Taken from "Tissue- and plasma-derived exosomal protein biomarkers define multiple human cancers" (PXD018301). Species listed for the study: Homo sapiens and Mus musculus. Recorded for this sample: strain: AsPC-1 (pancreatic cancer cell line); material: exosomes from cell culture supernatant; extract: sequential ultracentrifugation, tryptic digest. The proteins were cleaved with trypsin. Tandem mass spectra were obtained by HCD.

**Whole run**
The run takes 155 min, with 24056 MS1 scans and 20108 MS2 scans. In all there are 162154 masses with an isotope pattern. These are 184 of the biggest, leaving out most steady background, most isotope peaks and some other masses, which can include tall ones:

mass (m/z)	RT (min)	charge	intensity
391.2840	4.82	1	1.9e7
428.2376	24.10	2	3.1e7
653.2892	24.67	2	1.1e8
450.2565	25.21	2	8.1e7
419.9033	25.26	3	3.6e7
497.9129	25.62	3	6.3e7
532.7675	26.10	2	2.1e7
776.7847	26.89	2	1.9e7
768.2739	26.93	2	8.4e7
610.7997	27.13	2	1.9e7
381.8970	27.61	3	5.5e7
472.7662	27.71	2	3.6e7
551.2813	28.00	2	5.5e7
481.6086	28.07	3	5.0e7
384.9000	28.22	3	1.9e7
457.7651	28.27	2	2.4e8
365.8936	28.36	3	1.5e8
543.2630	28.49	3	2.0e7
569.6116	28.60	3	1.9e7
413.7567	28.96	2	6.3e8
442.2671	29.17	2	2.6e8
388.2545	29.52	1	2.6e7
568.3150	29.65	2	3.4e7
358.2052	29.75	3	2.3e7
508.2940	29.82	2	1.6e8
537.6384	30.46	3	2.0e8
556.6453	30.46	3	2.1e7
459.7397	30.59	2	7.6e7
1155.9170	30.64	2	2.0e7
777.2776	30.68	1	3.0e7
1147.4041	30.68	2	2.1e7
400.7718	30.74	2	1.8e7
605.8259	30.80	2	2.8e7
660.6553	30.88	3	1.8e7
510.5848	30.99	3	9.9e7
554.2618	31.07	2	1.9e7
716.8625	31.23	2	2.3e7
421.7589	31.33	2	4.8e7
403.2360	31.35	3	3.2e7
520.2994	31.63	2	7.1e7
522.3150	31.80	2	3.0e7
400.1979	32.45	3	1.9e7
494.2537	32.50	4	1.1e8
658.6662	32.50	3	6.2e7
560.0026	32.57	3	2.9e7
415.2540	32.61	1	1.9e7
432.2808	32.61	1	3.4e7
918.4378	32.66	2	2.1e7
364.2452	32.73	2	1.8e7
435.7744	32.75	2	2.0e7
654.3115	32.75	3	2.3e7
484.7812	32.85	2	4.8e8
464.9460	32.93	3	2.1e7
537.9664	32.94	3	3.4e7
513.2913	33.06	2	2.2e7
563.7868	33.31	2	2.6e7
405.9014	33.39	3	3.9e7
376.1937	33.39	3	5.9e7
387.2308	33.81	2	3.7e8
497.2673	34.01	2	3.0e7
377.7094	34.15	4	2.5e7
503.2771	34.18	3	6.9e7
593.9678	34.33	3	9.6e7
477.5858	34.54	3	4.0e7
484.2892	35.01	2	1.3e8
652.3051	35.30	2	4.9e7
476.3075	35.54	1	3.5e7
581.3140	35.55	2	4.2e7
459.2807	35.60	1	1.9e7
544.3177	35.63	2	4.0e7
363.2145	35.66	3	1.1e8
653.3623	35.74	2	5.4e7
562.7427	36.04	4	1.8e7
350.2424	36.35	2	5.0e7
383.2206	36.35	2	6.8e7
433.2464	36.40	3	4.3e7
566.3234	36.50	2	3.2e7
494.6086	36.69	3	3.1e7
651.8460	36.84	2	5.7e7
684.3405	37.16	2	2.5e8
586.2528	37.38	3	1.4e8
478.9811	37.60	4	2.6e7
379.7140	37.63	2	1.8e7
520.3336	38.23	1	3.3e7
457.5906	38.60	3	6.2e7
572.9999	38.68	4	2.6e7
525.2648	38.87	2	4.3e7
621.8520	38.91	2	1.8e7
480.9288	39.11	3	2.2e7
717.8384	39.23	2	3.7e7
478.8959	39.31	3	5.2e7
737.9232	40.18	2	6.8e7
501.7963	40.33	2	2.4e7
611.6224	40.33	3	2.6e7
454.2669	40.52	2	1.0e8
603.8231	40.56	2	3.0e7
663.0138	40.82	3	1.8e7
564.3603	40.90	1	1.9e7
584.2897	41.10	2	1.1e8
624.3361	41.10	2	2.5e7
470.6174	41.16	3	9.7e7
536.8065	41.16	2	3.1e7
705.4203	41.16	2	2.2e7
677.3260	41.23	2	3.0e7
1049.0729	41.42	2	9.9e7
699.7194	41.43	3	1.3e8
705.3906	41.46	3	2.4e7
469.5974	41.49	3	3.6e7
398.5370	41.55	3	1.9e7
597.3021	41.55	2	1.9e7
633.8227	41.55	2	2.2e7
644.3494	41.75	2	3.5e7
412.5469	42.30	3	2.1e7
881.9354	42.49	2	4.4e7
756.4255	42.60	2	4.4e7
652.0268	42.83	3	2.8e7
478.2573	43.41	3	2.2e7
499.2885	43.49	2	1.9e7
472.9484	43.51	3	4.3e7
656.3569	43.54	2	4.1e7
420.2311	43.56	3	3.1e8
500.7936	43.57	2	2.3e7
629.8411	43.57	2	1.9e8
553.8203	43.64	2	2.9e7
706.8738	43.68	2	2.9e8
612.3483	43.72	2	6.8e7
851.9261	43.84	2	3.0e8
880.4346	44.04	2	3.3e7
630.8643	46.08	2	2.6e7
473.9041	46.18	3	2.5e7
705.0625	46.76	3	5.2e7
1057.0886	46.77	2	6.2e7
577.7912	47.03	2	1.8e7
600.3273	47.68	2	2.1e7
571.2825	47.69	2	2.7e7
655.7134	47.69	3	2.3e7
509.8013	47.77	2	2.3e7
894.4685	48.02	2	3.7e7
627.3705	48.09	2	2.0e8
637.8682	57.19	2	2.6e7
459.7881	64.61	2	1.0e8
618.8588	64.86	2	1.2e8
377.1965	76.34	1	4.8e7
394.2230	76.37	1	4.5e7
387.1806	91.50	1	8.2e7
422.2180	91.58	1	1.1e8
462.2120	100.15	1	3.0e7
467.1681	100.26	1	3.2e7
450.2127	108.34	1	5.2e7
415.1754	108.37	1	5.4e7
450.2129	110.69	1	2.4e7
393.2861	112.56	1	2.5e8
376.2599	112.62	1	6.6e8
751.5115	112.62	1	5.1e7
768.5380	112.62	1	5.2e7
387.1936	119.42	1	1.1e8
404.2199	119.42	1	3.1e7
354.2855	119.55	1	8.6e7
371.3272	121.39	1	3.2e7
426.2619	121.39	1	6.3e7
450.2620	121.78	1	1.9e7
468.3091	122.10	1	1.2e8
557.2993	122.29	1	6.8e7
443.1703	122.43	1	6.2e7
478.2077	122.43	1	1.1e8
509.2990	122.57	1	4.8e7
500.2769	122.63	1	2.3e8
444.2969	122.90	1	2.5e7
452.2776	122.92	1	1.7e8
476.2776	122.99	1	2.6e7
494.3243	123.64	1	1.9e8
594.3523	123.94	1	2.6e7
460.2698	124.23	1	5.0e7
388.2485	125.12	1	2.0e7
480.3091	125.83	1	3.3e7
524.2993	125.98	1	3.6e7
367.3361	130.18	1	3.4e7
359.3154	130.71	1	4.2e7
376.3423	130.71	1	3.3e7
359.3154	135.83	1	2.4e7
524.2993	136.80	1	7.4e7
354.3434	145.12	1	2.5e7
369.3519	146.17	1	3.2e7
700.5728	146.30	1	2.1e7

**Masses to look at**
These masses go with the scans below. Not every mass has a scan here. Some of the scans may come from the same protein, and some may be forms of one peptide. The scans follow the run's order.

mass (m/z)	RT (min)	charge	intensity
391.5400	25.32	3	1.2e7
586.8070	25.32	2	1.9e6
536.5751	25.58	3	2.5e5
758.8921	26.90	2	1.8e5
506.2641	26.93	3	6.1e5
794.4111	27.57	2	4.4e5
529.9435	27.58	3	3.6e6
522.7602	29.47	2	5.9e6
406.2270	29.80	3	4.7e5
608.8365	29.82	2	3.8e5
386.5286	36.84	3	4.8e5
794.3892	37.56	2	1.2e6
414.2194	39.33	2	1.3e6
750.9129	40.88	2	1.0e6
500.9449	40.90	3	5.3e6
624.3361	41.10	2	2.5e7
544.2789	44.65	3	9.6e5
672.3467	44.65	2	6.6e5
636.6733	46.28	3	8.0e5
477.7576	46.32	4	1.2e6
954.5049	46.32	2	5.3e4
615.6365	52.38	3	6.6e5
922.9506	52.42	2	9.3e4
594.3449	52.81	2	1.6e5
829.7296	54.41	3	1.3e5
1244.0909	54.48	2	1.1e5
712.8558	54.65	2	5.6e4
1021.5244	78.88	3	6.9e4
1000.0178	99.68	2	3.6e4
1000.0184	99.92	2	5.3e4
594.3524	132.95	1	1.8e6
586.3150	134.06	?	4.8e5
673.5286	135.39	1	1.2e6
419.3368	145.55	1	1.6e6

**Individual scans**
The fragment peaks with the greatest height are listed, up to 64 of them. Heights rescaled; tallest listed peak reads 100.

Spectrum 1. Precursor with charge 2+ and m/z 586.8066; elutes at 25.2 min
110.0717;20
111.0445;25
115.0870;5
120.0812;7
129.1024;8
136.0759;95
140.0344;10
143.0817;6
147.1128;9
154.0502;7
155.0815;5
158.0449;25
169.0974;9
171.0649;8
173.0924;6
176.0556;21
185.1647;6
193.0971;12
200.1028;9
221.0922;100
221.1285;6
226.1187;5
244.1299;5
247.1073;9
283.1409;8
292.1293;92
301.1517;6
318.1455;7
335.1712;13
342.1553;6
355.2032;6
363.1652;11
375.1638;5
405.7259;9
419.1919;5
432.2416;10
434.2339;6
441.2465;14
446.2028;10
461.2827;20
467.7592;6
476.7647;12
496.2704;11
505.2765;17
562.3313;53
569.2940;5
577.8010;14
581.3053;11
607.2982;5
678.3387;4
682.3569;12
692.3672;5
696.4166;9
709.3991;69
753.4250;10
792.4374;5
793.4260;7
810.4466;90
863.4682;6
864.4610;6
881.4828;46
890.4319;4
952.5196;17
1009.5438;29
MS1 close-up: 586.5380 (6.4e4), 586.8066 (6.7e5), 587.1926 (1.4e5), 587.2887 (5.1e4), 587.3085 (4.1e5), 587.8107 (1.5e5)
Match: YGAATFTSARK
Estimated confidence: almost certain
Not ruled out: none in contention
Peaks accounted for:
147.1128	y1
461.2827	y4
562.3313	y5
709.3991	y6
355.2032	y6^2
810.4466	y7
405.7259	y7^2
881.4828	y8
441.2465	y8^2
952.5196	y9
476.7647	y9^2
1009.5438	y10
505.2765	y10^2
221.0922	b2
292.1293	b3
363.1652	b4
129.1024	y1-H2O
692.3672	y6-NH3
792.4374	y7-H2O
793.4260	y7-NH3
863.4682	y8-H2O
864.4610	y8-NH3
432.2416	y8-H2O^2
467.7592	y9-H2O^2
496.2704	y10-H2O^2
446.2028	b5-H2O
193.0971	a2
335.1712	a4
577.8010	p-H2O^2
115.0870	AA-CO internal
143.0817	AA internal
155.0815	AT-H2O internal
173.0924	AT internal
200.1028	GAA internal
226.1187	AAT-H2O internal
244.1299	AAT internal
301.1517	GAAT internal
120.0812	F immonium
136.0759	Y immonium

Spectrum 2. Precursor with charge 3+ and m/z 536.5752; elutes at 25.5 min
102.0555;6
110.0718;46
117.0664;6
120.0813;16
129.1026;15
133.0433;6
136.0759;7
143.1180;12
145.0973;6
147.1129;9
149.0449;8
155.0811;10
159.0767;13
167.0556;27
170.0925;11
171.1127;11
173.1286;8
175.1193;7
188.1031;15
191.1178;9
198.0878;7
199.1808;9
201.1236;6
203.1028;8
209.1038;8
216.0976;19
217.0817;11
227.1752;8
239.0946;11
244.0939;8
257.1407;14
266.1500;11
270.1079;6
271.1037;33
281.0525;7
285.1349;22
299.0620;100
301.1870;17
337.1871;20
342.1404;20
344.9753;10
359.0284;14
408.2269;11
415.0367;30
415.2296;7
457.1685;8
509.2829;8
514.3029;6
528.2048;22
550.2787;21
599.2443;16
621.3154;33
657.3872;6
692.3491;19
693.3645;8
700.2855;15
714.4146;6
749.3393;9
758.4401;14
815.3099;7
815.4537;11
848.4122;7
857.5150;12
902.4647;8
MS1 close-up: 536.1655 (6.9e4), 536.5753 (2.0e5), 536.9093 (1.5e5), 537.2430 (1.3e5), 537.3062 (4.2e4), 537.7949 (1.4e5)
Match: HFPPAAATDTAADAHD
Estimated confidence: almost certain
Not ruled out: none in contention
Peaks accounted for:
271.1037	y2
342.1404	y3
457.1685	y4
528.2048	y5
599.2443	y6
700.2855	y7
815.3099	y8
285.1349	b2
550.2787	b5
621.3154	b6
692.3491	b7
257.1407	a2
266.1500	PPA internal
337.1871	PPAA internal
408.2269	PPAAA internal
110.0718	H immonium
120.0813	F immonium

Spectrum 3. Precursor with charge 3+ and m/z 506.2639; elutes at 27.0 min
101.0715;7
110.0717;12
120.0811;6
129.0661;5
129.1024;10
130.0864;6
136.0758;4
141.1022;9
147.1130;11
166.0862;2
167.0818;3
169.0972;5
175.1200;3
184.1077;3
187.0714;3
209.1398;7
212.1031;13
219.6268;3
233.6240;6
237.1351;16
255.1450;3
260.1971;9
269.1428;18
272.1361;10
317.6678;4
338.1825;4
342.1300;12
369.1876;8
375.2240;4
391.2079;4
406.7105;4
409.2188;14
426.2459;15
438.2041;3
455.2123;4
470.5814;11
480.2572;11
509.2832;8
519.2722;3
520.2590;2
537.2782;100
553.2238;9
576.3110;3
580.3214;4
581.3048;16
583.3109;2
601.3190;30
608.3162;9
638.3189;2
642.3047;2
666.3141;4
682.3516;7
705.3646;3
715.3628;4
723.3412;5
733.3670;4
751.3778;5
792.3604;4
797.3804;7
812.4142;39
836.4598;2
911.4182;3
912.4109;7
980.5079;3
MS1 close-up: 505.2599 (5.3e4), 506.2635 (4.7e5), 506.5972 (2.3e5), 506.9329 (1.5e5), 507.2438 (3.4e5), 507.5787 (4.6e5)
Match: HVTAQPAPNPEDLK
Estimated confidence: almost certain
Not ruled out: none in contention
Peaks accounted for:
147.1130	y1
260.1971	y2
375.2240	y3
601.3190	y5
715.3628	y6
812.4142	y7
406.7105	y7^2
980.5079	y9
237.1351	b2
338.1825	b3
409.2188	b4
537.2782	b5
269.1428	b5^2
317.6678	b6^2
705.3646	b7
129.1024	y1-H2O
130.0864	y1-NH3
583.3109	y5-H2O
581.3048	y11-H2O^2
391.2079	b4-H2O
519.2722	b5-H2O
209.1398	a2
509.2832	a5
141.1022	PA-CO internal
169.0972	PA internal
184.1077	PN-CO internal
212.1031	PN internal
342.1300	PED internal
455.2123	PEDL internal
553.2238	PNPED internal
666.3141	PNPEDL internal
101.0715	Q immonium
110.0717	H immonium

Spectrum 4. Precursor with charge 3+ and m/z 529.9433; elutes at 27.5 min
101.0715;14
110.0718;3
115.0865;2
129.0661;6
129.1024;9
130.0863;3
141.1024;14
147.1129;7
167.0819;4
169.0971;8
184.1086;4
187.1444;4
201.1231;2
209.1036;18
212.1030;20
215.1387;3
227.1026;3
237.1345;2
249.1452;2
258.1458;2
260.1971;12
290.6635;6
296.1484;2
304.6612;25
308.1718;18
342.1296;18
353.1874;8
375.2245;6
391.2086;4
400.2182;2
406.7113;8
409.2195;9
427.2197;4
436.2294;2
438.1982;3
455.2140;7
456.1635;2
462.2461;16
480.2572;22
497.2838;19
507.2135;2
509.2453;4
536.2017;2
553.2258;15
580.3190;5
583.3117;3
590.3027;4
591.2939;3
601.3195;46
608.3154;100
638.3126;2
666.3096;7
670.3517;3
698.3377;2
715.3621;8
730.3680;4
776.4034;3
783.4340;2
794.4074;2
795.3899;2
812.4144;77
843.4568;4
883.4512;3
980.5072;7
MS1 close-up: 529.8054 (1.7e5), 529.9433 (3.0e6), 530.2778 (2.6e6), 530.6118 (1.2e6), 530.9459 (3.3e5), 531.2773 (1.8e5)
Relative to scan 3, the neutral mass is about 71.04 Da heavier. Shared peaks include that scan's y1, y2, y3, y5, y6, y7, y7^2 and y9. Shifted by that mass, divided by the ion's charge: scan 3's b2 to 308.1718 (b3 here), b3 to 409.2195 (b4 here), b4 to 480.2572 (b5 here), b5 to 608.3154 (b6 here), b5^2 to 304.6612 (b6^2 here).
Match: AHVTAQPAPNPEDLK
Estimated confidence: almost certain
Not ruled out: none in contention
Peaks accounted for:
147.1129	y1
260.1971	y2
375.2245	y3
601.3195	y5
715.3621	y6
812.4144	y7
406.7113	y7^2
883.4512	y8
980.5072	y9
590.3027	y11^2
209.1036	b2
308.1718	b3
409.2195	b4
480.2572	b5
608.3154	b6
304.6612	b6^2
353.1874	b7^2
776.4034	b8
129.1024	y1-H2O
130.0863	y1-NH3
583.3117	y5-H2O
698.3377	y6-NH3
794.4074	y7-H2O
795.3899	y7-NH3
391.2086	b4-H2O
462.2461	b5-H2O
591.2939	b6-NH3
296.1484	b6-NH3^2
580.3190	a6
141.1024	PA-CO internal
169.0971	PA internal
184.1086	PN-CO internal
201.1231	VT internal
212.1030	PN internal
227.1026	PE internal
237.1345	HV internal
342.1296	PED internal
400.2182	VTAQ internal
438.1982	PNPE internal
455.2140	PEDL internal
553.2258	PNPED internal
666.3096	PNPEDL internal
101.0715	Q immonium
110.0718	H immonium

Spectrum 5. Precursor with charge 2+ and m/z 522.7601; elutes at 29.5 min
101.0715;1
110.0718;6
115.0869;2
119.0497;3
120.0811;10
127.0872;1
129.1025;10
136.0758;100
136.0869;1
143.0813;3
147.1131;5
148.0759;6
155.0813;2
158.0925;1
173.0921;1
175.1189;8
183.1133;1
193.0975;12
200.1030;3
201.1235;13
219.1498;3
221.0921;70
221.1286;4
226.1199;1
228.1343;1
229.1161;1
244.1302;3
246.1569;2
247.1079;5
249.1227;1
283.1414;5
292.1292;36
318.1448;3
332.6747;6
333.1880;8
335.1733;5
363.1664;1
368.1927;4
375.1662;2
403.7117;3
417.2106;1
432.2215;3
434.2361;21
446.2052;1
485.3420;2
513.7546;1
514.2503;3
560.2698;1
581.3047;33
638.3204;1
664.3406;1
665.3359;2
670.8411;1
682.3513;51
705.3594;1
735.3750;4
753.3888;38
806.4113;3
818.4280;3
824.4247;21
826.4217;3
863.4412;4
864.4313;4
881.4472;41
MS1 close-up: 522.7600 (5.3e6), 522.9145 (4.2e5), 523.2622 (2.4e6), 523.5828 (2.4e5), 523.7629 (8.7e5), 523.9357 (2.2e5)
Relative to scan 1, the neutral mass is about 128.09 Da lighter. Shared peaks include scan 1's b2, b3 and b4. Shifted by that mass: that scan's y4 to 333.1880 (y3 here), y5 to 434.2361 (y4 here), y6 to 581.3047 (y5 here), y7 to 682.3513 (y6 here), y8 to 753.3888 (y7 here).
Match: YGAATFTSAR
Estimated confidence: almost certain
Not ruled out: none in contention
Peaks accounted for:
175.1189	y1
246.1569	y2
333.1880	y3
434.2361	y4
581.3047	y5
682.3513	y6
753.3888	y7
824.4247	y8
881.4472	y9
221.0921	b2
292.1292	b3
363.1664	b4
158.0925	y1-NH3
417.2106	y4-NH3
664.3406	y6-H2O
332.6747	y6-H2O^2
735.3750	y7-H2O
368.1927	y7-H2O^2
806.4113	y8-H2O
403.7117	y8-H2O^2
863.4412	y9-H2O
432.2215	y9-H2O^2
446.2052	b5-H2O
193.0975	a2
335.1733	a4
513.7546	p-H2O^2
514.2503	p-NH3^2
115.0869	AA-CO internal
143.0813	AA internal
155.0813	AT-H2O internal
173.0921	AT internal
200.1030	GAA internal
221.1286	TF-CO internal
226.1199	AAT-H2O internal
244.1302	AAT internal
249.1227	TF internal
120.0811	F immonium
136.0758	Y immonium

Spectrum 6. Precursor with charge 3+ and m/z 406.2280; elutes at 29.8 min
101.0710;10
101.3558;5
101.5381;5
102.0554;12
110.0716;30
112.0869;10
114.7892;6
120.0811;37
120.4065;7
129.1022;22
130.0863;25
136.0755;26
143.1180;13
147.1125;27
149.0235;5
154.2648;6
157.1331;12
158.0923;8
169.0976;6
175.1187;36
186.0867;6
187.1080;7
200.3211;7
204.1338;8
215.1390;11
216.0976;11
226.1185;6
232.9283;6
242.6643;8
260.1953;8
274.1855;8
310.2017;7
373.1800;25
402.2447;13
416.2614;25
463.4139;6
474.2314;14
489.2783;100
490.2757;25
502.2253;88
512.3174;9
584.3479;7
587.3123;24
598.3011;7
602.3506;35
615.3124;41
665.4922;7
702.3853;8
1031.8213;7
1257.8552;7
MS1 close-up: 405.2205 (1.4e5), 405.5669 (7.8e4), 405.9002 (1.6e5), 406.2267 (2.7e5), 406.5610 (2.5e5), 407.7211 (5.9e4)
Match: RSEELLSQVR
Estimated confidence: almost certain
Not ruled out: none in contention
Peaks accounted for:
175.1187	y1
274.1855	y2
402.2447	y3
489.2783	y4
602.3506	y5
373.1800	b3
502.2253	b4
615.3124	b5
158.0923	y1-NH3
584.3479	y5-H2O
474.2314	a4
587.3123	a5
216.0976	SQ internal
101.0710	Q immonium
102.0554	E immonium
112.0869	R-NH3 immonium

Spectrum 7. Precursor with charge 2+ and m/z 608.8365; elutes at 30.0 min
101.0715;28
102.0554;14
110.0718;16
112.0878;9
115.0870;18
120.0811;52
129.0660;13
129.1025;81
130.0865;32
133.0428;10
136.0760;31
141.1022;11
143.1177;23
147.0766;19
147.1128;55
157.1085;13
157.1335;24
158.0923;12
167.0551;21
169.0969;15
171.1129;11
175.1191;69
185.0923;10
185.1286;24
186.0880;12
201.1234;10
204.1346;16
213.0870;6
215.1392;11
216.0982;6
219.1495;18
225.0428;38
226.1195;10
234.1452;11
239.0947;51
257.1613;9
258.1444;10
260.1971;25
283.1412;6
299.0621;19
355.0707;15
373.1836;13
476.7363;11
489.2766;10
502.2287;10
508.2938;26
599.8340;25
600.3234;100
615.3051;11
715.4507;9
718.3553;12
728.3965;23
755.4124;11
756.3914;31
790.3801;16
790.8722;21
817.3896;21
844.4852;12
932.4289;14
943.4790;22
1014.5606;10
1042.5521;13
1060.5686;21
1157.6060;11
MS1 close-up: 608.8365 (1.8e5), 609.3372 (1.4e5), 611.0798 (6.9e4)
Same neutral mass as scan 6, at another charge and at about the same time. The peaks in common include that scan's b3, b4, b5, y1 and y4.
Match: RSEELLSQVR
Estimated confidence: almost certain
Not ruled out: none in contention
Peaks accounted for:
175.1191	y1
489.2766	y4
715.4507	y6
844.4852	y7
1060.5686	y9
373.1836	b3
502.2287	b4
615.3051	b5
728.3965	b6
943.4790	b8
1042.5521	b9
157.1085	y1-H2O
158.0923	y1-NH3
257.1613	y2-NH3
1014.5606	a9
599.8340	p-H2O^2
600.3234	p-NH3^2
101.0715	Q immonium
102.0554	E immonium
112.0878	R-NH3 immonium

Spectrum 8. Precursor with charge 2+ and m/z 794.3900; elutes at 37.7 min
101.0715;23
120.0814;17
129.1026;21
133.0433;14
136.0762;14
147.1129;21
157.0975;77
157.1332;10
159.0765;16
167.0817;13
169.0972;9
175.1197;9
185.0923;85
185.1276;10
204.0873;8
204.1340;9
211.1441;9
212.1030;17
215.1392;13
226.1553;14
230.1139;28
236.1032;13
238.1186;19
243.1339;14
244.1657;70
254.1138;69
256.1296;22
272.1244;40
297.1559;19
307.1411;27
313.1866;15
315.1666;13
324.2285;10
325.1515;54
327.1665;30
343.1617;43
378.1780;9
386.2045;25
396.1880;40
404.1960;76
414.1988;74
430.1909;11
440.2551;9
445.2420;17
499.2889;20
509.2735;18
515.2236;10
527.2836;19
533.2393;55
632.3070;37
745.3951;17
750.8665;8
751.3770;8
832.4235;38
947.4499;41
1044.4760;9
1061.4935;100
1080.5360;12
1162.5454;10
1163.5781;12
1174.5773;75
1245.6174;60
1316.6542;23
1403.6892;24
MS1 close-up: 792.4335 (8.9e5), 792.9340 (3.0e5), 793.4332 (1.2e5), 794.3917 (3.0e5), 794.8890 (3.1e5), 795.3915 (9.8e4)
Match: SPSAALNDSLVEC(+57.02)PK
Estimated confidence: almost certain
Not ruled out: none in contention
Peaks accounted for:
147.1129	y1
244.1657	y2
404.1960	y3
533.2393	y4
632.3070	y5
745.3951	y6
832.4235	y7
947.4499	y8
1061.4935	y9
1174.5773	y10
1245.6174	y11
1316.6542	y12
1403.6892	y13
750.8665	y14^2
185.0923	b2
272.1244	b3
343.1617	b4
414.1988	b5
527.2836	b6
129.1026	y1-H2O
226.1553	y2-H2O
515.2236	y4-H2O
1044.4760	y9-NH3
167.0817	b2-H2O
254.1138	b3-H2O
325.1515	b4-H2O
396.1880	b5-H2O
509.2735	b6-H2O
157.0975	a2
315.1666	a4
386.2045	a5
499.2889	a6
157.1332	AL-CO internal
159.0765	SA internal
185.1276	AL internal
212.1030	SAA-H2O internal
230.1139	SAA internal
238.1186	PSA-H2O internal
256.1296	PSA internal
327.1665	PSAA internal
430.1909	LNDS internal
133.0433	C(cam) immonium

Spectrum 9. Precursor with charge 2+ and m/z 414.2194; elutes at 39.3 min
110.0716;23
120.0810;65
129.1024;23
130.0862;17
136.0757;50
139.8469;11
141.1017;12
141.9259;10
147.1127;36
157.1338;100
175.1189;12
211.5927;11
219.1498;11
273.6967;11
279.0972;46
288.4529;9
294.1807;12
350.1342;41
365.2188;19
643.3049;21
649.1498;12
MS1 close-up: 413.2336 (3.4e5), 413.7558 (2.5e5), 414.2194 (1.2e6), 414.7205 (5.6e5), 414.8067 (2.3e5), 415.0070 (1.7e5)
Match: no reliable match

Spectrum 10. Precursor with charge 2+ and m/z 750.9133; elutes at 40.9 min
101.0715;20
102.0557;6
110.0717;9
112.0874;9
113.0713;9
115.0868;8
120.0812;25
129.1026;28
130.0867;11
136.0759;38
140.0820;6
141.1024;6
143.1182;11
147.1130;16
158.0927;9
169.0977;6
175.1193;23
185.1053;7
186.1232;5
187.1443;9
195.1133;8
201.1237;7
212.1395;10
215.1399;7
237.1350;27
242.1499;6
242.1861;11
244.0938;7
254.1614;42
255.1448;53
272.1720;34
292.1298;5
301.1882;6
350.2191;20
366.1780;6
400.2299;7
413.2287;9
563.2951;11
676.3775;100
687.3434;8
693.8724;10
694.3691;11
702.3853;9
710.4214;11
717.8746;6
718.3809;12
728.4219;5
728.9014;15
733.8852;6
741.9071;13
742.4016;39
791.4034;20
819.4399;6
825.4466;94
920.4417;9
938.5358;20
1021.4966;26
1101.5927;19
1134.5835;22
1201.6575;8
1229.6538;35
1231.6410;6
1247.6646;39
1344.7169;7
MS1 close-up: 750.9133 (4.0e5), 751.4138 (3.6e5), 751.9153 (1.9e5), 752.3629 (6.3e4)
Match: PRLLTEDIYQPR
Estimated confidence: almost certain
Not ruled out: none in contention
Peaks accounted for:
175.1193	y1
272.1720	y2
400.2299	y3
563.2951	y4
676.3775	y5
791.4034	y6
920.4417	y7
1021.4966	y8
1134.5835	y9
1247.6646	y10
702.3853	y11^2
254.1614	b2
710.4214	b6
825.4466	b7
413.2287	b7^2
938.5358	b8
1101.5927	b9
1229.6538	b10
158.0927	y1-NH3
255.1448	y2-NH3
693.8724	y11-NH3^2
237.1350	b2-NH3
350.2191	b3-NH3
1201.6575	a10
741.9071	p-H2O^2
742.4016	p-NH3^2
187.1443	LT-CO internal
215.1399	LT internal
292.1298	YQ internal
101.0715	Q immonium
102.0557	E immonium
112.0874	R-NH3 immonium
136.0759	Y immonium
694.3691	y11-NH3^2 isotope

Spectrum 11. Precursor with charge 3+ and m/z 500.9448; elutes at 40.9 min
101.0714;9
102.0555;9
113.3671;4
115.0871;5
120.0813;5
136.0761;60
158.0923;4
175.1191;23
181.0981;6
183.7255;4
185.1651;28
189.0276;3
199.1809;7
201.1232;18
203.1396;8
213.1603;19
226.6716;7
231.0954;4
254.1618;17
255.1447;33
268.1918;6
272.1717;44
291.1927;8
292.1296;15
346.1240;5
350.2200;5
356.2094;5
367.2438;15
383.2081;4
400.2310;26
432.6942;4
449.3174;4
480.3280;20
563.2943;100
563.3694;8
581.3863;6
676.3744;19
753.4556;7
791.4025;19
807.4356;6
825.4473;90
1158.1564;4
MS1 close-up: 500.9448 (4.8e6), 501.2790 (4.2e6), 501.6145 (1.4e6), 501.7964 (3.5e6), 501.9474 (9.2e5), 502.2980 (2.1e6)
Same neutral mass as scan 10, in a different charge state and at about the same time. Recurring here: that scan's b2, b7, y1, y2, y3, y4, y5 and y6.
Match: PRLLTEDIYQPR
Estimated confidence: almost certain
Not ruled out: none in contention
Peaks accounted for:
175.1191	y1
272.1717	y2
400.2310	y3
563.2943	y4
676.3744	y5
791.4025	y6
254.1618	b2
367.2438	b3
480.3280	b4
291.1927	b5^2
825.4473	b7
158.0923	y1-NH3
255.1447	y2-NH3
383.2081	y3-NH3
350.2200	b3-NH3
563.3694	b5-H2O
807.4356	b7-H2O
231.0954	TE internal
292.1296	YQ internal
346.1240	TED internal
101.0714	Q immonium
102.0555	E immonium
136.0761	Y immonium

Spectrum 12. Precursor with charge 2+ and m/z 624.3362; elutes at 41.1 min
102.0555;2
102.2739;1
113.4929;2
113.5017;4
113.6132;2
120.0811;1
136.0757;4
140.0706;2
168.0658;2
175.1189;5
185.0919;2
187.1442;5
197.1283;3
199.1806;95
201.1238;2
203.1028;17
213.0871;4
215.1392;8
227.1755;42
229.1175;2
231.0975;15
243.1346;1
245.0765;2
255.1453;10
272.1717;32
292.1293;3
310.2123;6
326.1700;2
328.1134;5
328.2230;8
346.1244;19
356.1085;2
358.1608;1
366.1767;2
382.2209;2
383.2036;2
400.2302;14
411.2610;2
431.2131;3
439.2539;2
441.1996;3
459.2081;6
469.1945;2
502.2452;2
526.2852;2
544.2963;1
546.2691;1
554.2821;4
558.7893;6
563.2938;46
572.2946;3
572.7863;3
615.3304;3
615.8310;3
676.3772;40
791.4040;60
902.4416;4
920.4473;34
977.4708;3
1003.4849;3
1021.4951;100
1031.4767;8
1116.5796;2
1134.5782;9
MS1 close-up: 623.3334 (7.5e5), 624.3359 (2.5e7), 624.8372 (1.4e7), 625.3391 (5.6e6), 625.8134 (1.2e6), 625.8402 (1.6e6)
Compared with scan 10, this peptide measures about 253.15 Da lighter. Shared peaks include scan 10's y2, y3, y4, y5, y6, y7, y8 and y9. Shifted by that mass: that scan's b7 to 572.2946 (b5 here).
Match: LLTEDIYQPR
Estimated confidence: almost certain
Not ruled out: none in contention
Peaks accounted for:
175.1189	y1
272.1717	y2
400.2302	y3
563.2938	y4
676.3772	y5
791.4040	y6
920.4473	y7
1021.4951	y8
1134.5782	y9
227.1755	b2
328.2230	b3
572.2946	b5
255.1453	y2-NH3
382.2209	y3-H2O
383.2036	y3-NH3
546.2691	y4-NH3
902.4416	y7-H2O
1003.4849	y8-H2O
502.2452	y8-H2O^2
558.7893	y9-H2O^2
310.2123	b3-H2O
439.2539	b4-H2O
554.2821	b5-H2O
199.1806	a2
544.2963	a5
615.3304	p-H2O^2
187.1442	LT-CO internal
197.1283	LT-H2O internal
201.1238	DI-CO internal
203.1028	TE-CO internal
213.0871	TE-H2O internal
215.1392	LT internal
229.1175	DI internal
231.0975	TE internal
245.0765	ED internal
292.1293	YQ internal
328.1134	TED-H2O internal
346.1244	TED internal
358.1608	EDI internal
459.2081	LTED internal
102.0555	E immonium
136.0757	Y immonium
615.8310	p-H2O^2 isotope

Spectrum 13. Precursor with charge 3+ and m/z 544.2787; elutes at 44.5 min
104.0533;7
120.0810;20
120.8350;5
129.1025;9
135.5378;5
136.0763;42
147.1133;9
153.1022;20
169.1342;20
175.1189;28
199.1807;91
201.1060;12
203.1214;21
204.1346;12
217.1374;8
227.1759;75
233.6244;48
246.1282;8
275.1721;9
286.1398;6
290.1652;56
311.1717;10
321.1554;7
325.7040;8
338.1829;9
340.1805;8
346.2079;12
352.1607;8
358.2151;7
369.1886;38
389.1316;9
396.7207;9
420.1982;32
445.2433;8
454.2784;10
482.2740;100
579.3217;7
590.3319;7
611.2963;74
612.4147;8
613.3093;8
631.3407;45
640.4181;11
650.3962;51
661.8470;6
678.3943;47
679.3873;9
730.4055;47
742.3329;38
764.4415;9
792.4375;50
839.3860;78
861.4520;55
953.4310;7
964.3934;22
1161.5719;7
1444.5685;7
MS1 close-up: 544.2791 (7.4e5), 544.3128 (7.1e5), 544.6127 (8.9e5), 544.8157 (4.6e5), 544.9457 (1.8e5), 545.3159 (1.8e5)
Match: PRDIPVNPMC(+57.02)IYR
Estimated confidence: almost certain
Not ruled out: none in contention
Peaks accounted for:
175.1189	y1
338.1829	y2
611.2963	y4
742.3329	y5
839.3860	y6
420.1982	y6^2
953.4310	y7
369.1886	b3
482.2740	b4
579.3217	b5
290.1652	b5^2
678.3943	b6
792.4375	b7
396.7207	b7^2
445.2433	b8^2
321.1554	y2-NH3
352.1607	b3-NH3
454.2784	a4
650.3962	a6
764.4415	a7
311.1717	PVN internal
389.1316	PMC(+57.02) internal
104.0533	M immonium
136.0763	Y immonium

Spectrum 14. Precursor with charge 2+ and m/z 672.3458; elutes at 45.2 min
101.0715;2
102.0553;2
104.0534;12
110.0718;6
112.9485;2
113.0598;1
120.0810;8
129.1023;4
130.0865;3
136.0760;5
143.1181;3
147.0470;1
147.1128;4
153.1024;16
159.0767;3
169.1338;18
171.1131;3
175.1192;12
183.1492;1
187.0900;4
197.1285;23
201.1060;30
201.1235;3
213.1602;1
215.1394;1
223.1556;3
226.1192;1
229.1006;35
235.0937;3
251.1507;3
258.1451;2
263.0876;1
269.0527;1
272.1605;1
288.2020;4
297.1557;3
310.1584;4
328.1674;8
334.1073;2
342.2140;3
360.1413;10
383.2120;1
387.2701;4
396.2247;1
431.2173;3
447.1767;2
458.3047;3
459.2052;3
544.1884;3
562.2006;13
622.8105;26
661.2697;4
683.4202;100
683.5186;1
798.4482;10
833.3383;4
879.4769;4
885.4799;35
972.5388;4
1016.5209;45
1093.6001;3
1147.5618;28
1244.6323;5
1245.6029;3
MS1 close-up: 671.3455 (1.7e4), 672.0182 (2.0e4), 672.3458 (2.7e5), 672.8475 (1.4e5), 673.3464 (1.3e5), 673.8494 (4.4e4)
Match: VPMMSDPQAVLR
Estimated confidence: almost certain
Not ruled out: none in contention
Peaks accounted for:
175.1192	y1
288.2020	y2
387.2701	y3
458.3047	y4
683.4202	y6
342.2140	y6^2
798.4482	y7
885.4799	y8
1016.5209	y9
1147.5618	y10
622.8105	y11^2
197.1285	b2
328.1674	b3
459.2052	b4
661.2697	b6
310.1584	b3-H2O
169.1338	a2
431.2173	a4
143.1181	AV-CO internal
171.1131	AV internal
201.1060	PM-CO internal
213.1602	VL internal
226.1192	PQ internal
229.1006	PM internal
235.0937	MM-CO internal
263.0876	MM internal
297.1557	PQA internal
334.1073	MSD internal
360.1413	PMM internal
396.2247	PQAV internal
447.1767	PMMS internal
562.2006	PMMSD internal
101.0715	Q immonium
104.0534	M immonium

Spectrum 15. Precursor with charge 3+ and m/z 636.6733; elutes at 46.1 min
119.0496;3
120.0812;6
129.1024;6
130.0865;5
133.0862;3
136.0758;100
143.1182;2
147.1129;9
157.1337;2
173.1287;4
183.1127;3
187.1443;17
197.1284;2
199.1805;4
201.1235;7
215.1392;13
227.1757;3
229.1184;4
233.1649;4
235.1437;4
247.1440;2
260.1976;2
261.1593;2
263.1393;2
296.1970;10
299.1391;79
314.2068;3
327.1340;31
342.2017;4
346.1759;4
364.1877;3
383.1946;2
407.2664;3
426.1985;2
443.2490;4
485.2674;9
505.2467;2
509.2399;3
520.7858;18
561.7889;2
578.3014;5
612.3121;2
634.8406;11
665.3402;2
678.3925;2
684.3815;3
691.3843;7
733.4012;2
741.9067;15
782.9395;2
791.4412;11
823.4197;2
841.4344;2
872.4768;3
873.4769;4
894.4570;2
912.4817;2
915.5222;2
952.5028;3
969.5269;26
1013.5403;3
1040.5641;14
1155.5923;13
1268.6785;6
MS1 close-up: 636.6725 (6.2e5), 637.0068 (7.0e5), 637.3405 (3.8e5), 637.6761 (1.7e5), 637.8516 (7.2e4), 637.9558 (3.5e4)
Match: YYVTIIDAPGHRDFIK
Estimated confidence: almost certain
Not ruled out: none in contention
Peaks accounted for:
147.1129	y1
260.1976	y2
407.2664	y3
678.3925	y5
872.4768	y7
969.5269	y8
485.2674	y8^2
1040.5641	y9
520.7858	y9^2
1155.5923	y10
578.3014	y10^2
1268.6785	y11
634.8406	y11^2
691.3843	y12^2
741.9067	y13^2
791.4412	y14^2
327.1340	b2
426.1985	b3
129.1024	y1-H2O
130.0865	y1-NH3
952.5028	y8-NH3
733.4012	y13-NH3^2
509.2399	b4-H2O
299.1391	a2
173.1287	VT-CO internal
183.1127	VT-H2O internal
187.1443	TI-CO internal
197.1284	TI-H2O internal
199.1805	II-CO internal
201.1235	VT internal
215.1392	TI internal
227.1757	II internal
229.1184	ID internal
233.1649	FI-CO internal
235.1437	YV-CO internal
261.1593	FI internal
263.1393	YV internal
296.1970	VTI-H2O internal
314.2068	VTI internal
342.2017	IID internal
346.1759	YVT-H2O internal
364.1877	YVT internal
443.2490	TIID internal
120.0812	F immonium
136.0758	Y immonium
873.4769	y7 isotope

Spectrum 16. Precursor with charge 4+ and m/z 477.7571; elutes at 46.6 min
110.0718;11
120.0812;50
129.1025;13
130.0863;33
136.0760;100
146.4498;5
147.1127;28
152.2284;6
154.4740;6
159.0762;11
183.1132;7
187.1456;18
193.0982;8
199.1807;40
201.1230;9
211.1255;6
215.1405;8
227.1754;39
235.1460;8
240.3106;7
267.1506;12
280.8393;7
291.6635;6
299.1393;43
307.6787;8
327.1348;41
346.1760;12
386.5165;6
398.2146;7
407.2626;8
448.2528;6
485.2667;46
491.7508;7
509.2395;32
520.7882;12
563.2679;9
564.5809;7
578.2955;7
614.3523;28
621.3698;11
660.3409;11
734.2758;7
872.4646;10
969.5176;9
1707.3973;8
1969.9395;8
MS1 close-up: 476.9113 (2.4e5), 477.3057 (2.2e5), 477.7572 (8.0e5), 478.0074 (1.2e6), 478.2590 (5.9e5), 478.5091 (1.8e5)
The same neutral mass as scan 15, in a different charge state and at about the same time. The peaks in common include scan 15's b2, y1, y3, y7, y8, y8^2, y9^2 and y10^2.
Match: YYVTIIDAPGHRDFIK
Estimated confidence: highly likely
Not ruled out: none in contention
Peaks accounted for:
147.1127	y1
407.2626	y3
872.4646	y7
969.5176	y8
485.2667	y8^2
520.7882	y9^2
578.2955	y10^2
327.1348	b2
129.1025	y1-H2O
130.0863	y1-NH3
509.2395	b4-H2O
299.1393	a2
398.2146	a3
183.1132	VT-H2O internal
187.1456	TI-CO internal
199.1807	II-CO internal
201.1230	VT internal
215.1405	TI internal
227.1754	II internal
563.2679	PGHRD internal
110.0718	H immonium
120.0812	F immonium
136.0760	Y immonium

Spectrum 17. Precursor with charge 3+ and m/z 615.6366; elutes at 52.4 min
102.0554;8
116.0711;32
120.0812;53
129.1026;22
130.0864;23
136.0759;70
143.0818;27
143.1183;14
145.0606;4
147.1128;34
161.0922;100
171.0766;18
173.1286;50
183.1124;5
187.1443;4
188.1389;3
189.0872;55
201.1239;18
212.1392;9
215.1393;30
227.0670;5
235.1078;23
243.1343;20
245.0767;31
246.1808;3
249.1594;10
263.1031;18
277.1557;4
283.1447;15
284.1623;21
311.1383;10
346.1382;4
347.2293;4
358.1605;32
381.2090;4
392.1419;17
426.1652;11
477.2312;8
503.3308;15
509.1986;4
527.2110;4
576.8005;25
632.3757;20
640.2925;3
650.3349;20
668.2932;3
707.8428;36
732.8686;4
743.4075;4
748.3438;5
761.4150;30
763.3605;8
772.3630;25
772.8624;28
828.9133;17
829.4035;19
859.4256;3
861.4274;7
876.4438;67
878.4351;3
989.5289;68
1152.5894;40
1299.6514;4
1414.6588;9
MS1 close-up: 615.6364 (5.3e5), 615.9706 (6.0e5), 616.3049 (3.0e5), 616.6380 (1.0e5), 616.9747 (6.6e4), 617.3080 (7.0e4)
Match: TSLEDFYLDEERTVK
Estimated confidence: almost certain
Not ruled out: none in contention
Peaks accounted for:
147.1128	y1
246.1808	y2
347.2293	y3
503.3308	y4
632.3757	y5
761.4150	y6
381.2090	y6^2
876.4438	y7
989.5289	y8
1152.5894	y9
576.8005	y9^2
1299.6514	y10
650.3349	y10^2
707.8428	y11^2
772.3630	y12^2
828.9133	y13^2
189.0872	b2
129.1026	y1-H2O
130.0864	y1-NH3
743.4075	y6-H2O
859.4256	y7-NH3
763.3605	y12-H2O^2
171.0766	b2-H2O
284.1623	b3-H2O
161.0922	a2
173.1286	SL-CO internal
183.1124	SL-H2O internal
201.1239	SL internal
215.1393	LE-CO internal
227.0670	ED-H2O internal
235.1078	DF-CO internal
243.1343	LE internal
245.0767	ED internal
249.1594	YL-CO internal
263.1031	DF internal
277.1557	YL internal
283.1447	FY-CO internal
311.1383	FY internal
358.1605	LED internal
426.1652	DFY internal
102.0554	E immonium
120.0812	F immonium
136.0759	Y immonium
772.8624	y12^2 isotope

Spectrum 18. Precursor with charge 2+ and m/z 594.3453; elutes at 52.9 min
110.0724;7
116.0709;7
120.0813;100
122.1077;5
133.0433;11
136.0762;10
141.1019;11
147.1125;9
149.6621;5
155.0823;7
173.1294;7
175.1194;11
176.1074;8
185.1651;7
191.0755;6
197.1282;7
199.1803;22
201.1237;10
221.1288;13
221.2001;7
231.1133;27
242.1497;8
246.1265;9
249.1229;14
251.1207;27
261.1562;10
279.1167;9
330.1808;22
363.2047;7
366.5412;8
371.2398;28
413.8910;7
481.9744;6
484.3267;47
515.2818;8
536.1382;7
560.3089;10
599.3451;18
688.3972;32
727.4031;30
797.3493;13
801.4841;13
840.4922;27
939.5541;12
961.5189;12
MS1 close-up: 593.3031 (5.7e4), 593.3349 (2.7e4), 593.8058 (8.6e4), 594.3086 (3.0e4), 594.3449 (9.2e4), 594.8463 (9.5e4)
Match: FTVLQDIPVR
Estimated confidence: almost certain
Not ruled out: none in contention
Peaks accounted for:
175.1194	y1
371.2398	y3
484.3267	y4
599.3451	y5
727.4031	y6
840.4922	y7
939.5541	y8
249.1229	b2
231.1133	b2-H2O
330.1808	b3-H2O
221.1288	a2
173.1294	TV-CO internal
197.1282	PV internal
201.1237	TV internal
242.1497	LQ internal
120.0813	F immonium

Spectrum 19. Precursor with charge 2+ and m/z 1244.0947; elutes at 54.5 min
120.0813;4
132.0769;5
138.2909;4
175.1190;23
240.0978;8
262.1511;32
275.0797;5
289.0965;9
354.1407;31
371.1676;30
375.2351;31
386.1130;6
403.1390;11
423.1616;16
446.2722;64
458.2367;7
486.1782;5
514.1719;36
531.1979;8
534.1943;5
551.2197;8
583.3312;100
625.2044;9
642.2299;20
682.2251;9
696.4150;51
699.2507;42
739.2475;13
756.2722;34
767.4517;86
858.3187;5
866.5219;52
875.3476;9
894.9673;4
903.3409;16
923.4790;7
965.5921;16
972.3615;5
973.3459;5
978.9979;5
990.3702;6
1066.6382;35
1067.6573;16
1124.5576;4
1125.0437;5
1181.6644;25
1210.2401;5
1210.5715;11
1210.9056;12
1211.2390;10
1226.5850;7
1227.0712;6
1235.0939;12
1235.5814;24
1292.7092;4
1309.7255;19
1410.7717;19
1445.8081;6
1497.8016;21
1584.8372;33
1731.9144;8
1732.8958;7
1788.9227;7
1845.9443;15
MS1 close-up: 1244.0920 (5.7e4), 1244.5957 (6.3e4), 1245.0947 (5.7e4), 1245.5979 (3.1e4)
Match: (-17.03)-QQNC(+57.02)QGGFSSTQDTVVALHALSR
Estimated confidence: almost certain
Not ruled out: none in contention
Peaks accounted for:
175.1190	y1
262.1511	y2
375.2351	y3
446.2722	y4
583.3312	y5
696.4150	y6
767.4517	y7
866.5219	y8
965.5921	y9
1066.6382	y10
1181.6644	y11
1309.7255	y12
1410.7717	y13
1497.8016	y14
1584.8372	y15
1731.9144	y16
1788.9227	y17
894.9673	y17^2
1845.9443	y18
923.4790	y18^2
240.0978	b2
354.1407	b3
514.1719	b4
642.2299	b5
699.2507	b6
756.2722	b7
903.3409	b8
990.3702	b9
978.9979	y19-NH3^2
625.2044	b5-NH3
682.2251	b6-NH3
739.2475	b7-NH3
972.3615	b9-H2O
973.3459	b9-NH3
486.1782	a4
875.3476	a8
1235.0939	p-H2O^2
1235.5814	p-NH3^2
275.0797	NC(+57.02) internal
289.0965	C(+57.02)Q internal
403.1390	QNC(+57.02) internal
531.1979	QNC(+57.02)Q internal
120.0813	F immonium

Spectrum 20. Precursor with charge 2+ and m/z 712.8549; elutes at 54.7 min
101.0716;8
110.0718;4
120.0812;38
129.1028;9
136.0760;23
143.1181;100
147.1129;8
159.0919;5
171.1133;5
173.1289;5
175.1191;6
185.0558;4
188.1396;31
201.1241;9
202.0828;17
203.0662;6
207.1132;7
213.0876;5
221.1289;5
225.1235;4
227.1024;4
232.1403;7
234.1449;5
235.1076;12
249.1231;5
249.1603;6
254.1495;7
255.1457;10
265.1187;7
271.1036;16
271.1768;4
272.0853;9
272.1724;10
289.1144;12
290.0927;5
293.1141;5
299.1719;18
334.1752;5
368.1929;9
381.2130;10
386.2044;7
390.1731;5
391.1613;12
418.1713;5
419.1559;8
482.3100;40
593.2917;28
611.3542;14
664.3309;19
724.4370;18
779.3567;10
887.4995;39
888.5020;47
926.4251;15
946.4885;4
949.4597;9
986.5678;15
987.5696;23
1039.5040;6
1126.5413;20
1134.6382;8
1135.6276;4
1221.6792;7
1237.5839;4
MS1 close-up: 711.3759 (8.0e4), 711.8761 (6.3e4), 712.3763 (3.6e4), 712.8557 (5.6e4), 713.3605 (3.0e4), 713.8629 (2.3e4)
Match: (+57.02)-LQSLFDAPDFSK
Estimated confidence: highly likely
Not ruled out: none in contention
Peaks accounted for:
147.1129	y1
234.1449	y2
381.2130	y3
593.2917	y5
664.3309	y6
779.3567	y7
926.4251	y8
1039.5040	y9
1126.5413	y10
171.1133	b1
299.1719	b2
386.2044	b3
129.1028	y1-H2O
1237.5839	y11-NH3
368.1929	b3-H2O
143.1181	a1
271.1768	a2
101.0716	Q immonium
120.0812	F immonium

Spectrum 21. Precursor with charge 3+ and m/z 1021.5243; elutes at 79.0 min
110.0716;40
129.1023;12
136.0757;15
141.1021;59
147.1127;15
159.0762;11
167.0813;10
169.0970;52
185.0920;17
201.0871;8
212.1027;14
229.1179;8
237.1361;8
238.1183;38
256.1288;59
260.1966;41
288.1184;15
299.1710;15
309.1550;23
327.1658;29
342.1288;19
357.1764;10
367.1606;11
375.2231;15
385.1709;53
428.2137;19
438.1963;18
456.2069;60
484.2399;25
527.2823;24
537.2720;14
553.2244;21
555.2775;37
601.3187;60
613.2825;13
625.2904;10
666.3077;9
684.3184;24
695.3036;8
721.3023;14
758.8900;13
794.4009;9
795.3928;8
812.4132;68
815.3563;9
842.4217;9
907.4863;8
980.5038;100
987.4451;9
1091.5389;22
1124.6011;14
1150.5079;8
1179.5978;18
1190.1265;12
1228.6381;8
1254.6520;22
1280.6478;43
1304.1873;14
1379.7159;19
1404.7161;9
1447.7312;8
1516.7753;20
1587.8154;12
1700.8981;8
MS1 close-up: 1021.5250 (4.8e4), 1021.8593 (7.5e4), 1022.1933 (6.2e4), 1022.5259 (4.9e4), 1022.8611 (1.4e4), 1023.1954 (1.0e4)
Against scan 4, the neutral mass is about 1474.74 Da heavier. The peaks in common include scan 4's y1, y2, y3, y5, y7 and y9.
Match: APSAEVEMTAYVILAHVTAQPAPNPEDLK
Estimated confidence: almost certain
Not ruled out: none in contention
Peaks accounted for:
147.1127	y1
260.1966	y2
375.2231	y3
601.3187	y5
812.4132	y7
980.5038	y9
1179.5978	y11
1280.6478	y12
1379.7159	y13
1516.7753	y14
758.8900	y14^2
1587.8154	y15
1700.8981	y16
907.4863	y17^2
1124.6011	y21^2
1190.1265	y22^2
1254.6520	y23^2
1304.1873	y24^2
1447.7312	y27^2
169.0970	b2
256.1288	b3
327.1658	b4
456.2069	b5
555.2775	b6
684.3184	b7
815.3563	b8
987.4451	b10
1150.5079	b11
842.4217	b16^2
129.1023	y1-H2O
795.3928	y7-NH3
1091.5389	y10-NH3
238.1183	b3-H2O
309.1550	b4-H2O
438.1963	b5-H2O
666.3077	b7-H2O
141.1021	a2
299.1710	a4
428.2137	a5
527.2823	a6
159.0762	SA internal
167.0813	PS-H2O internal
185.0920	PS internal
201.0871	AE internal
212.1027	PN internal
229.1179	EV internal
237.1361	HV internal
288.1184	SAE internal
342.1288	PED internal
385.1709	PSAE internal
484.2399	PSAEV internal
553.2244	PNPED internal
613.2825	PSAEVE internal
110.0716	H immonium
136.0757	Y immonium

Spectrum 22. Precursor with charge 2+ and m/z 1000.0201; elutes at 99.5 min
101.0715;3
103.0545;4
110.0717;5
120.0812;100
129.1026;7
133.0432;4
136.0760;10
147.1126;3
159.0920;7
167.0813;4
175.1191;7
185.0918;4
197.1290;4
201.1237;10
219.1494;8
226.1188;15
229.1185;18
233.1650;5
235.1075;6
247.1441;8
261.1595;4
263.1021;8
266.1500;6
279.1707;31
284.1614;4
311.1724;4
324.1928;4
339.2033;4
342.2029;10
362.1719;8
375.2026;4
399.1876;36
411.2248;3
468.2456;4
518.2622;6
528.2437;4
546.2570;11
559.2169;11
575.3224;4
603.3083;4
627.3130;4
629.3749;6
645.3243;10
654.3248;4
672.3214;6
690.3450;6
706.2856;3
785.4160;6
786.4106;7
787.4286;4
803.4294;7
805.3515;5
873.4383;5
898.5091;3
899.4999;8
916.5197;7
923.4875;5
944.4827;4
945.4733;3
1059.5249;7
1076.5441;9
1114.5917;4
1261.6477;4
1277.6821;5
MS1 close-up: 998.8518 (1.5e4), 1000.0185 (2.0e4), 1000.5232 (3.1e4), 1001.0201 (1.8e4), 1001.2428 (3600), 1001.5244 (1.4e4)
Match: EVIFNSLLC(+57.02)PSVDFVFL
Estimated confidence: almost certain
Not ruled out: none in contention
Peaks accounted for:
279.1707	y2
923.4875	y8
229.1185	b2
342.2029	b3
603.3083	b5
690.3450	b6
803.4294	b7
916.5197	b8
1076.5441	b9
261.1595	y2-H2O
324.1928	b3-H2O
785.4160	b7-H2O
786.4106	b7-NH3
898.5091	b8-H2O
1059.5249	b9-NH3
201.1237	a2
575.3224	a5
167.0813	PS-H2O internal
185.0918	PS internal
219.1494	FV-CO internal
235.1075	DF-CO internal
247.1441	FV internal
263.1021	DF internal
266.1500	PSV-H2O internal
284.1614	PSV internal
362.1719	VDF internal
375.2026	IFN internal
399.1876	PSVD internal
546.2570	PSVDF internal
645.3243	PSVDFV internal
120.0812	F immonium
133.0432	C(cam) immonium

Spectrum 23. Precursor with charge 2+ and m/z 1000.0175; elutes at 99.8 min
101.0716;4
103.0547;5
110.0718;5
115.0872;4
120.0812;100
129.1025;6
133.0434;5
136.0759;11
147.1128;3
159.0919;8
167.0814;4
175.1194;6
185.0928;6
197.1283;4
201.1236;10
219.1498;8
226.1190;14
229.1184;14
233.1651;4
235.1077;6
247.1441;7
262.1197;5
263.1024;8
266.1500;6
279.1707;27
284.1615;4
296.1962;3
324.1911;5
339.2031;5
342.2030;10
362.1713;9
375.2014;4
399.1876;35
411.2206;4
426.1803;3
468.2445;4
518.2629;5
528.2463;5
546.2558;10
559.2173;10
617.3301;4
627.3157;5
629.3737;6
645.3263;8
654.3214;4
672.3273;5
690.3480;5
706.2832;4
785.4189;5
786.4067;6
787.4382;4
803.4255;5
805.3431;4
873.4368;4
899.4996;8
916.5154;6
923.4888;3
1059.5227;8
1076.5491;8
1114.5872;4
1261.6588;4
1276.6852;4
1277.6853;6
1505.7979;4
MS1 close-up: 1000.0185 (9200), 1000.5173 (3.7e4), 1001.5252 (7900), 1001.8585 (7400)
The same precursor as scan 22 and at about the same time. Recurring here: that scan's b2, b3, b6, b7, b8, b9, y2 and y8.
Match: EVIFNSLLC(+57.02)PSVDFVFL
Estimated confidence: highly likely
Not ruled out: none in contention
Peaks accounted for:
279.1707	y2
923.4888	y8
229.1184	b2
342.2030	b3
690.3480	b6
803.4255	b7
916.5154	b8
1076.5491	b9
324.1911	b3-H2O
785.4189	b7-H2O
786.4067	b7-NH3
1059.5227	b9-NH3
201.1236	a2
167.0814	PS-H2O internal
185.0928	PS internal
219.1498	FV-CO internal
235.1077	DF-CO internal
247.1441	FV internal
262.1197	FN internal
263.1024	DF internal
266.1500	PSV-H2O internal
284.1615	PSV internal
362.1713	VDF internal
375.2014	IFN internal
399.1876	PSVD internal
546.2558	PSVDF internal
645.3263	PSVDFV internal
120.0812	F immonium
133.0434	C(cam) immonium

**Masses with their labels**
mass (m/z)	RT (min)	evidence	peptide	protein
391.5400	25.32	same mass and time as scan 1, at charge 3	YGAATFTSARK	A2M of Bos taurus, a contaminant
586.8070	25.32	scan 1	YGAATFTSARK	A2M of Bos taurus, a contaminant
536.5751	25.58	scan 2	HFPPAAATDTAADAHD	A2M of Bos taurus, a contaminant
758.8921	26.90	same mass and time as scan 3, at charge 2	HVTAQPAPNPEDLK	A2M of Bos taurus, a contaminant
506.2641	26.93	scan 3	HVTAQPAPNPEDLK	A2M of Bos taurus, a contaminant
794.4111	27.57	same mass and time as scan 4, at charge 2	AHVTAQPAPNPEDLK	A2M of Bos taurus, a contaminant
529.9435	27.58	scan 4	AHVTAQPAPNPEDLK	A2M of Bos taurus, a contaminant
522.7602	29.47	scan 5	YGAATFTSAR	A2M of Bos taurus, a contaminant
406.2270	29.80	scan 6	RSEELLSQVR	Cep55
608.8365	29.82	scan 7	RSEELLSQVR	Cep55
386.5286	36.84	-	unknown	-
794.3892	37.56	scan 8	SPSAALNDSLVEC(+57.02)PK	Cep55
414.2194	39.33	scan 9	unknown	-
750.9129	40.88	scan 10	PRLLTEDIYQPR	A2M of Bos taurus, a contaminant
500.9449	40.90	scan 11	PRLLTEDIYQPR	A2M of Bos taurus, a contaminant
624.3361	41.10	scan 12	LLTEDIYQPR	A2M of Bos taurus, a contaminant
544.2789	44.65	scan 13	PRDIPVNPMC(+57.02)IYR	SERPINC1 of Bos taurus, a contaminant
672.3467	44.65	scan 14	VPMMSDPQAVLR	SERPINF1 of Bos taurus, a contaminant
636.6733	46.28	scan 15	YYVTIIDAPGHRDFIK	EEF1A1 (or a close relative)
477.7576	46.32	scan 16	YYVTIIDAPGHRDFIK	EEF1A1 (or a close relative)
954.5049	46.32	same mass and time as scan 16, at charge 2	YYVTIIDAPGHRDFIK	EEF1A1 (or a close relative)
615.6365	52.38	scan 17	TSLEDFYLDEERTVK	SERPINF1 of Bos taurus, a contaminant
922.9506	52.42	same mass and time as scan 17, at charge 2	TSLEDFYLDEERTVK	SERPINF1 of Bos taurus, a contaminant
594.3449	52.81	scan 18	FTVLQDIPVR	A2M of Bos taurus, a contaminant
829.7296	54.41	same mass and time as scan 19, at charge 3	(-17.03)-QQNC(+57.02)QGGFSSTQDTVVALHALSR	A2M of Bos taurus, a contaminant
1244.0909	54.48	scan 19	(-17.03)-QQNC(+57.02)QGGFSSTQDTVVALHALSR	A2M of Bos taurus, a contaminant
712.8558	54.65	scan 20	(+57.02)-LQSLFDAPDFSK	SERPINF1 of Bos taurus, a contaminant
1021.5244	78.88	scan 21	APSAEVEMTAYVILAHVTAQPAPNPEDLK	A2M of Bos taurus, a contaminant
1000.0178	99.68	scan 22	EVIFNSLLC(+57.02)PSVDFVFL	A2M of Bos taurus, a contaminant
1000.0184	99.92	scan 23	EVIFNSLLC(+57.02)PSVDFVFL	A2M of Bos taurus, a contaminant
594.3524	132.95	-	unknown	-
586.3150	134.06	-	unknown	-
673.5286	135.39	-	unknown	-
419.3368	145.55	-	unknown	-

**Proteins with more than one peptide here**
- Scans 1, 2, 3, 4, 5, 10, 11, 12, 18, 19, 21, 22 and 23: 11 peptides of Alpha-2-macroglobulin (A2M, Q7SIH1, Bos taurus), a common contaminant. These scans cover residues 914-930, 941-956, 1226-1266, 1278-1311 and 1467-1476 of its 1510 residues.
- Scans 6, 7 and 8: 2 peptides of Centrosomal protein of 55 kDa (Cep55, Q8BT07, Mus musculus). These scans cover residues 323-332 and 426-440 of its 462 residues.
- Scans 14, 17 and 20: 3 peptides of Pigment epithelium-derived factor (SERPINF1, Q95121, Bos taurus), a common contaminant. These scans cover residues 224-250 and 332-343 of its 416 residues.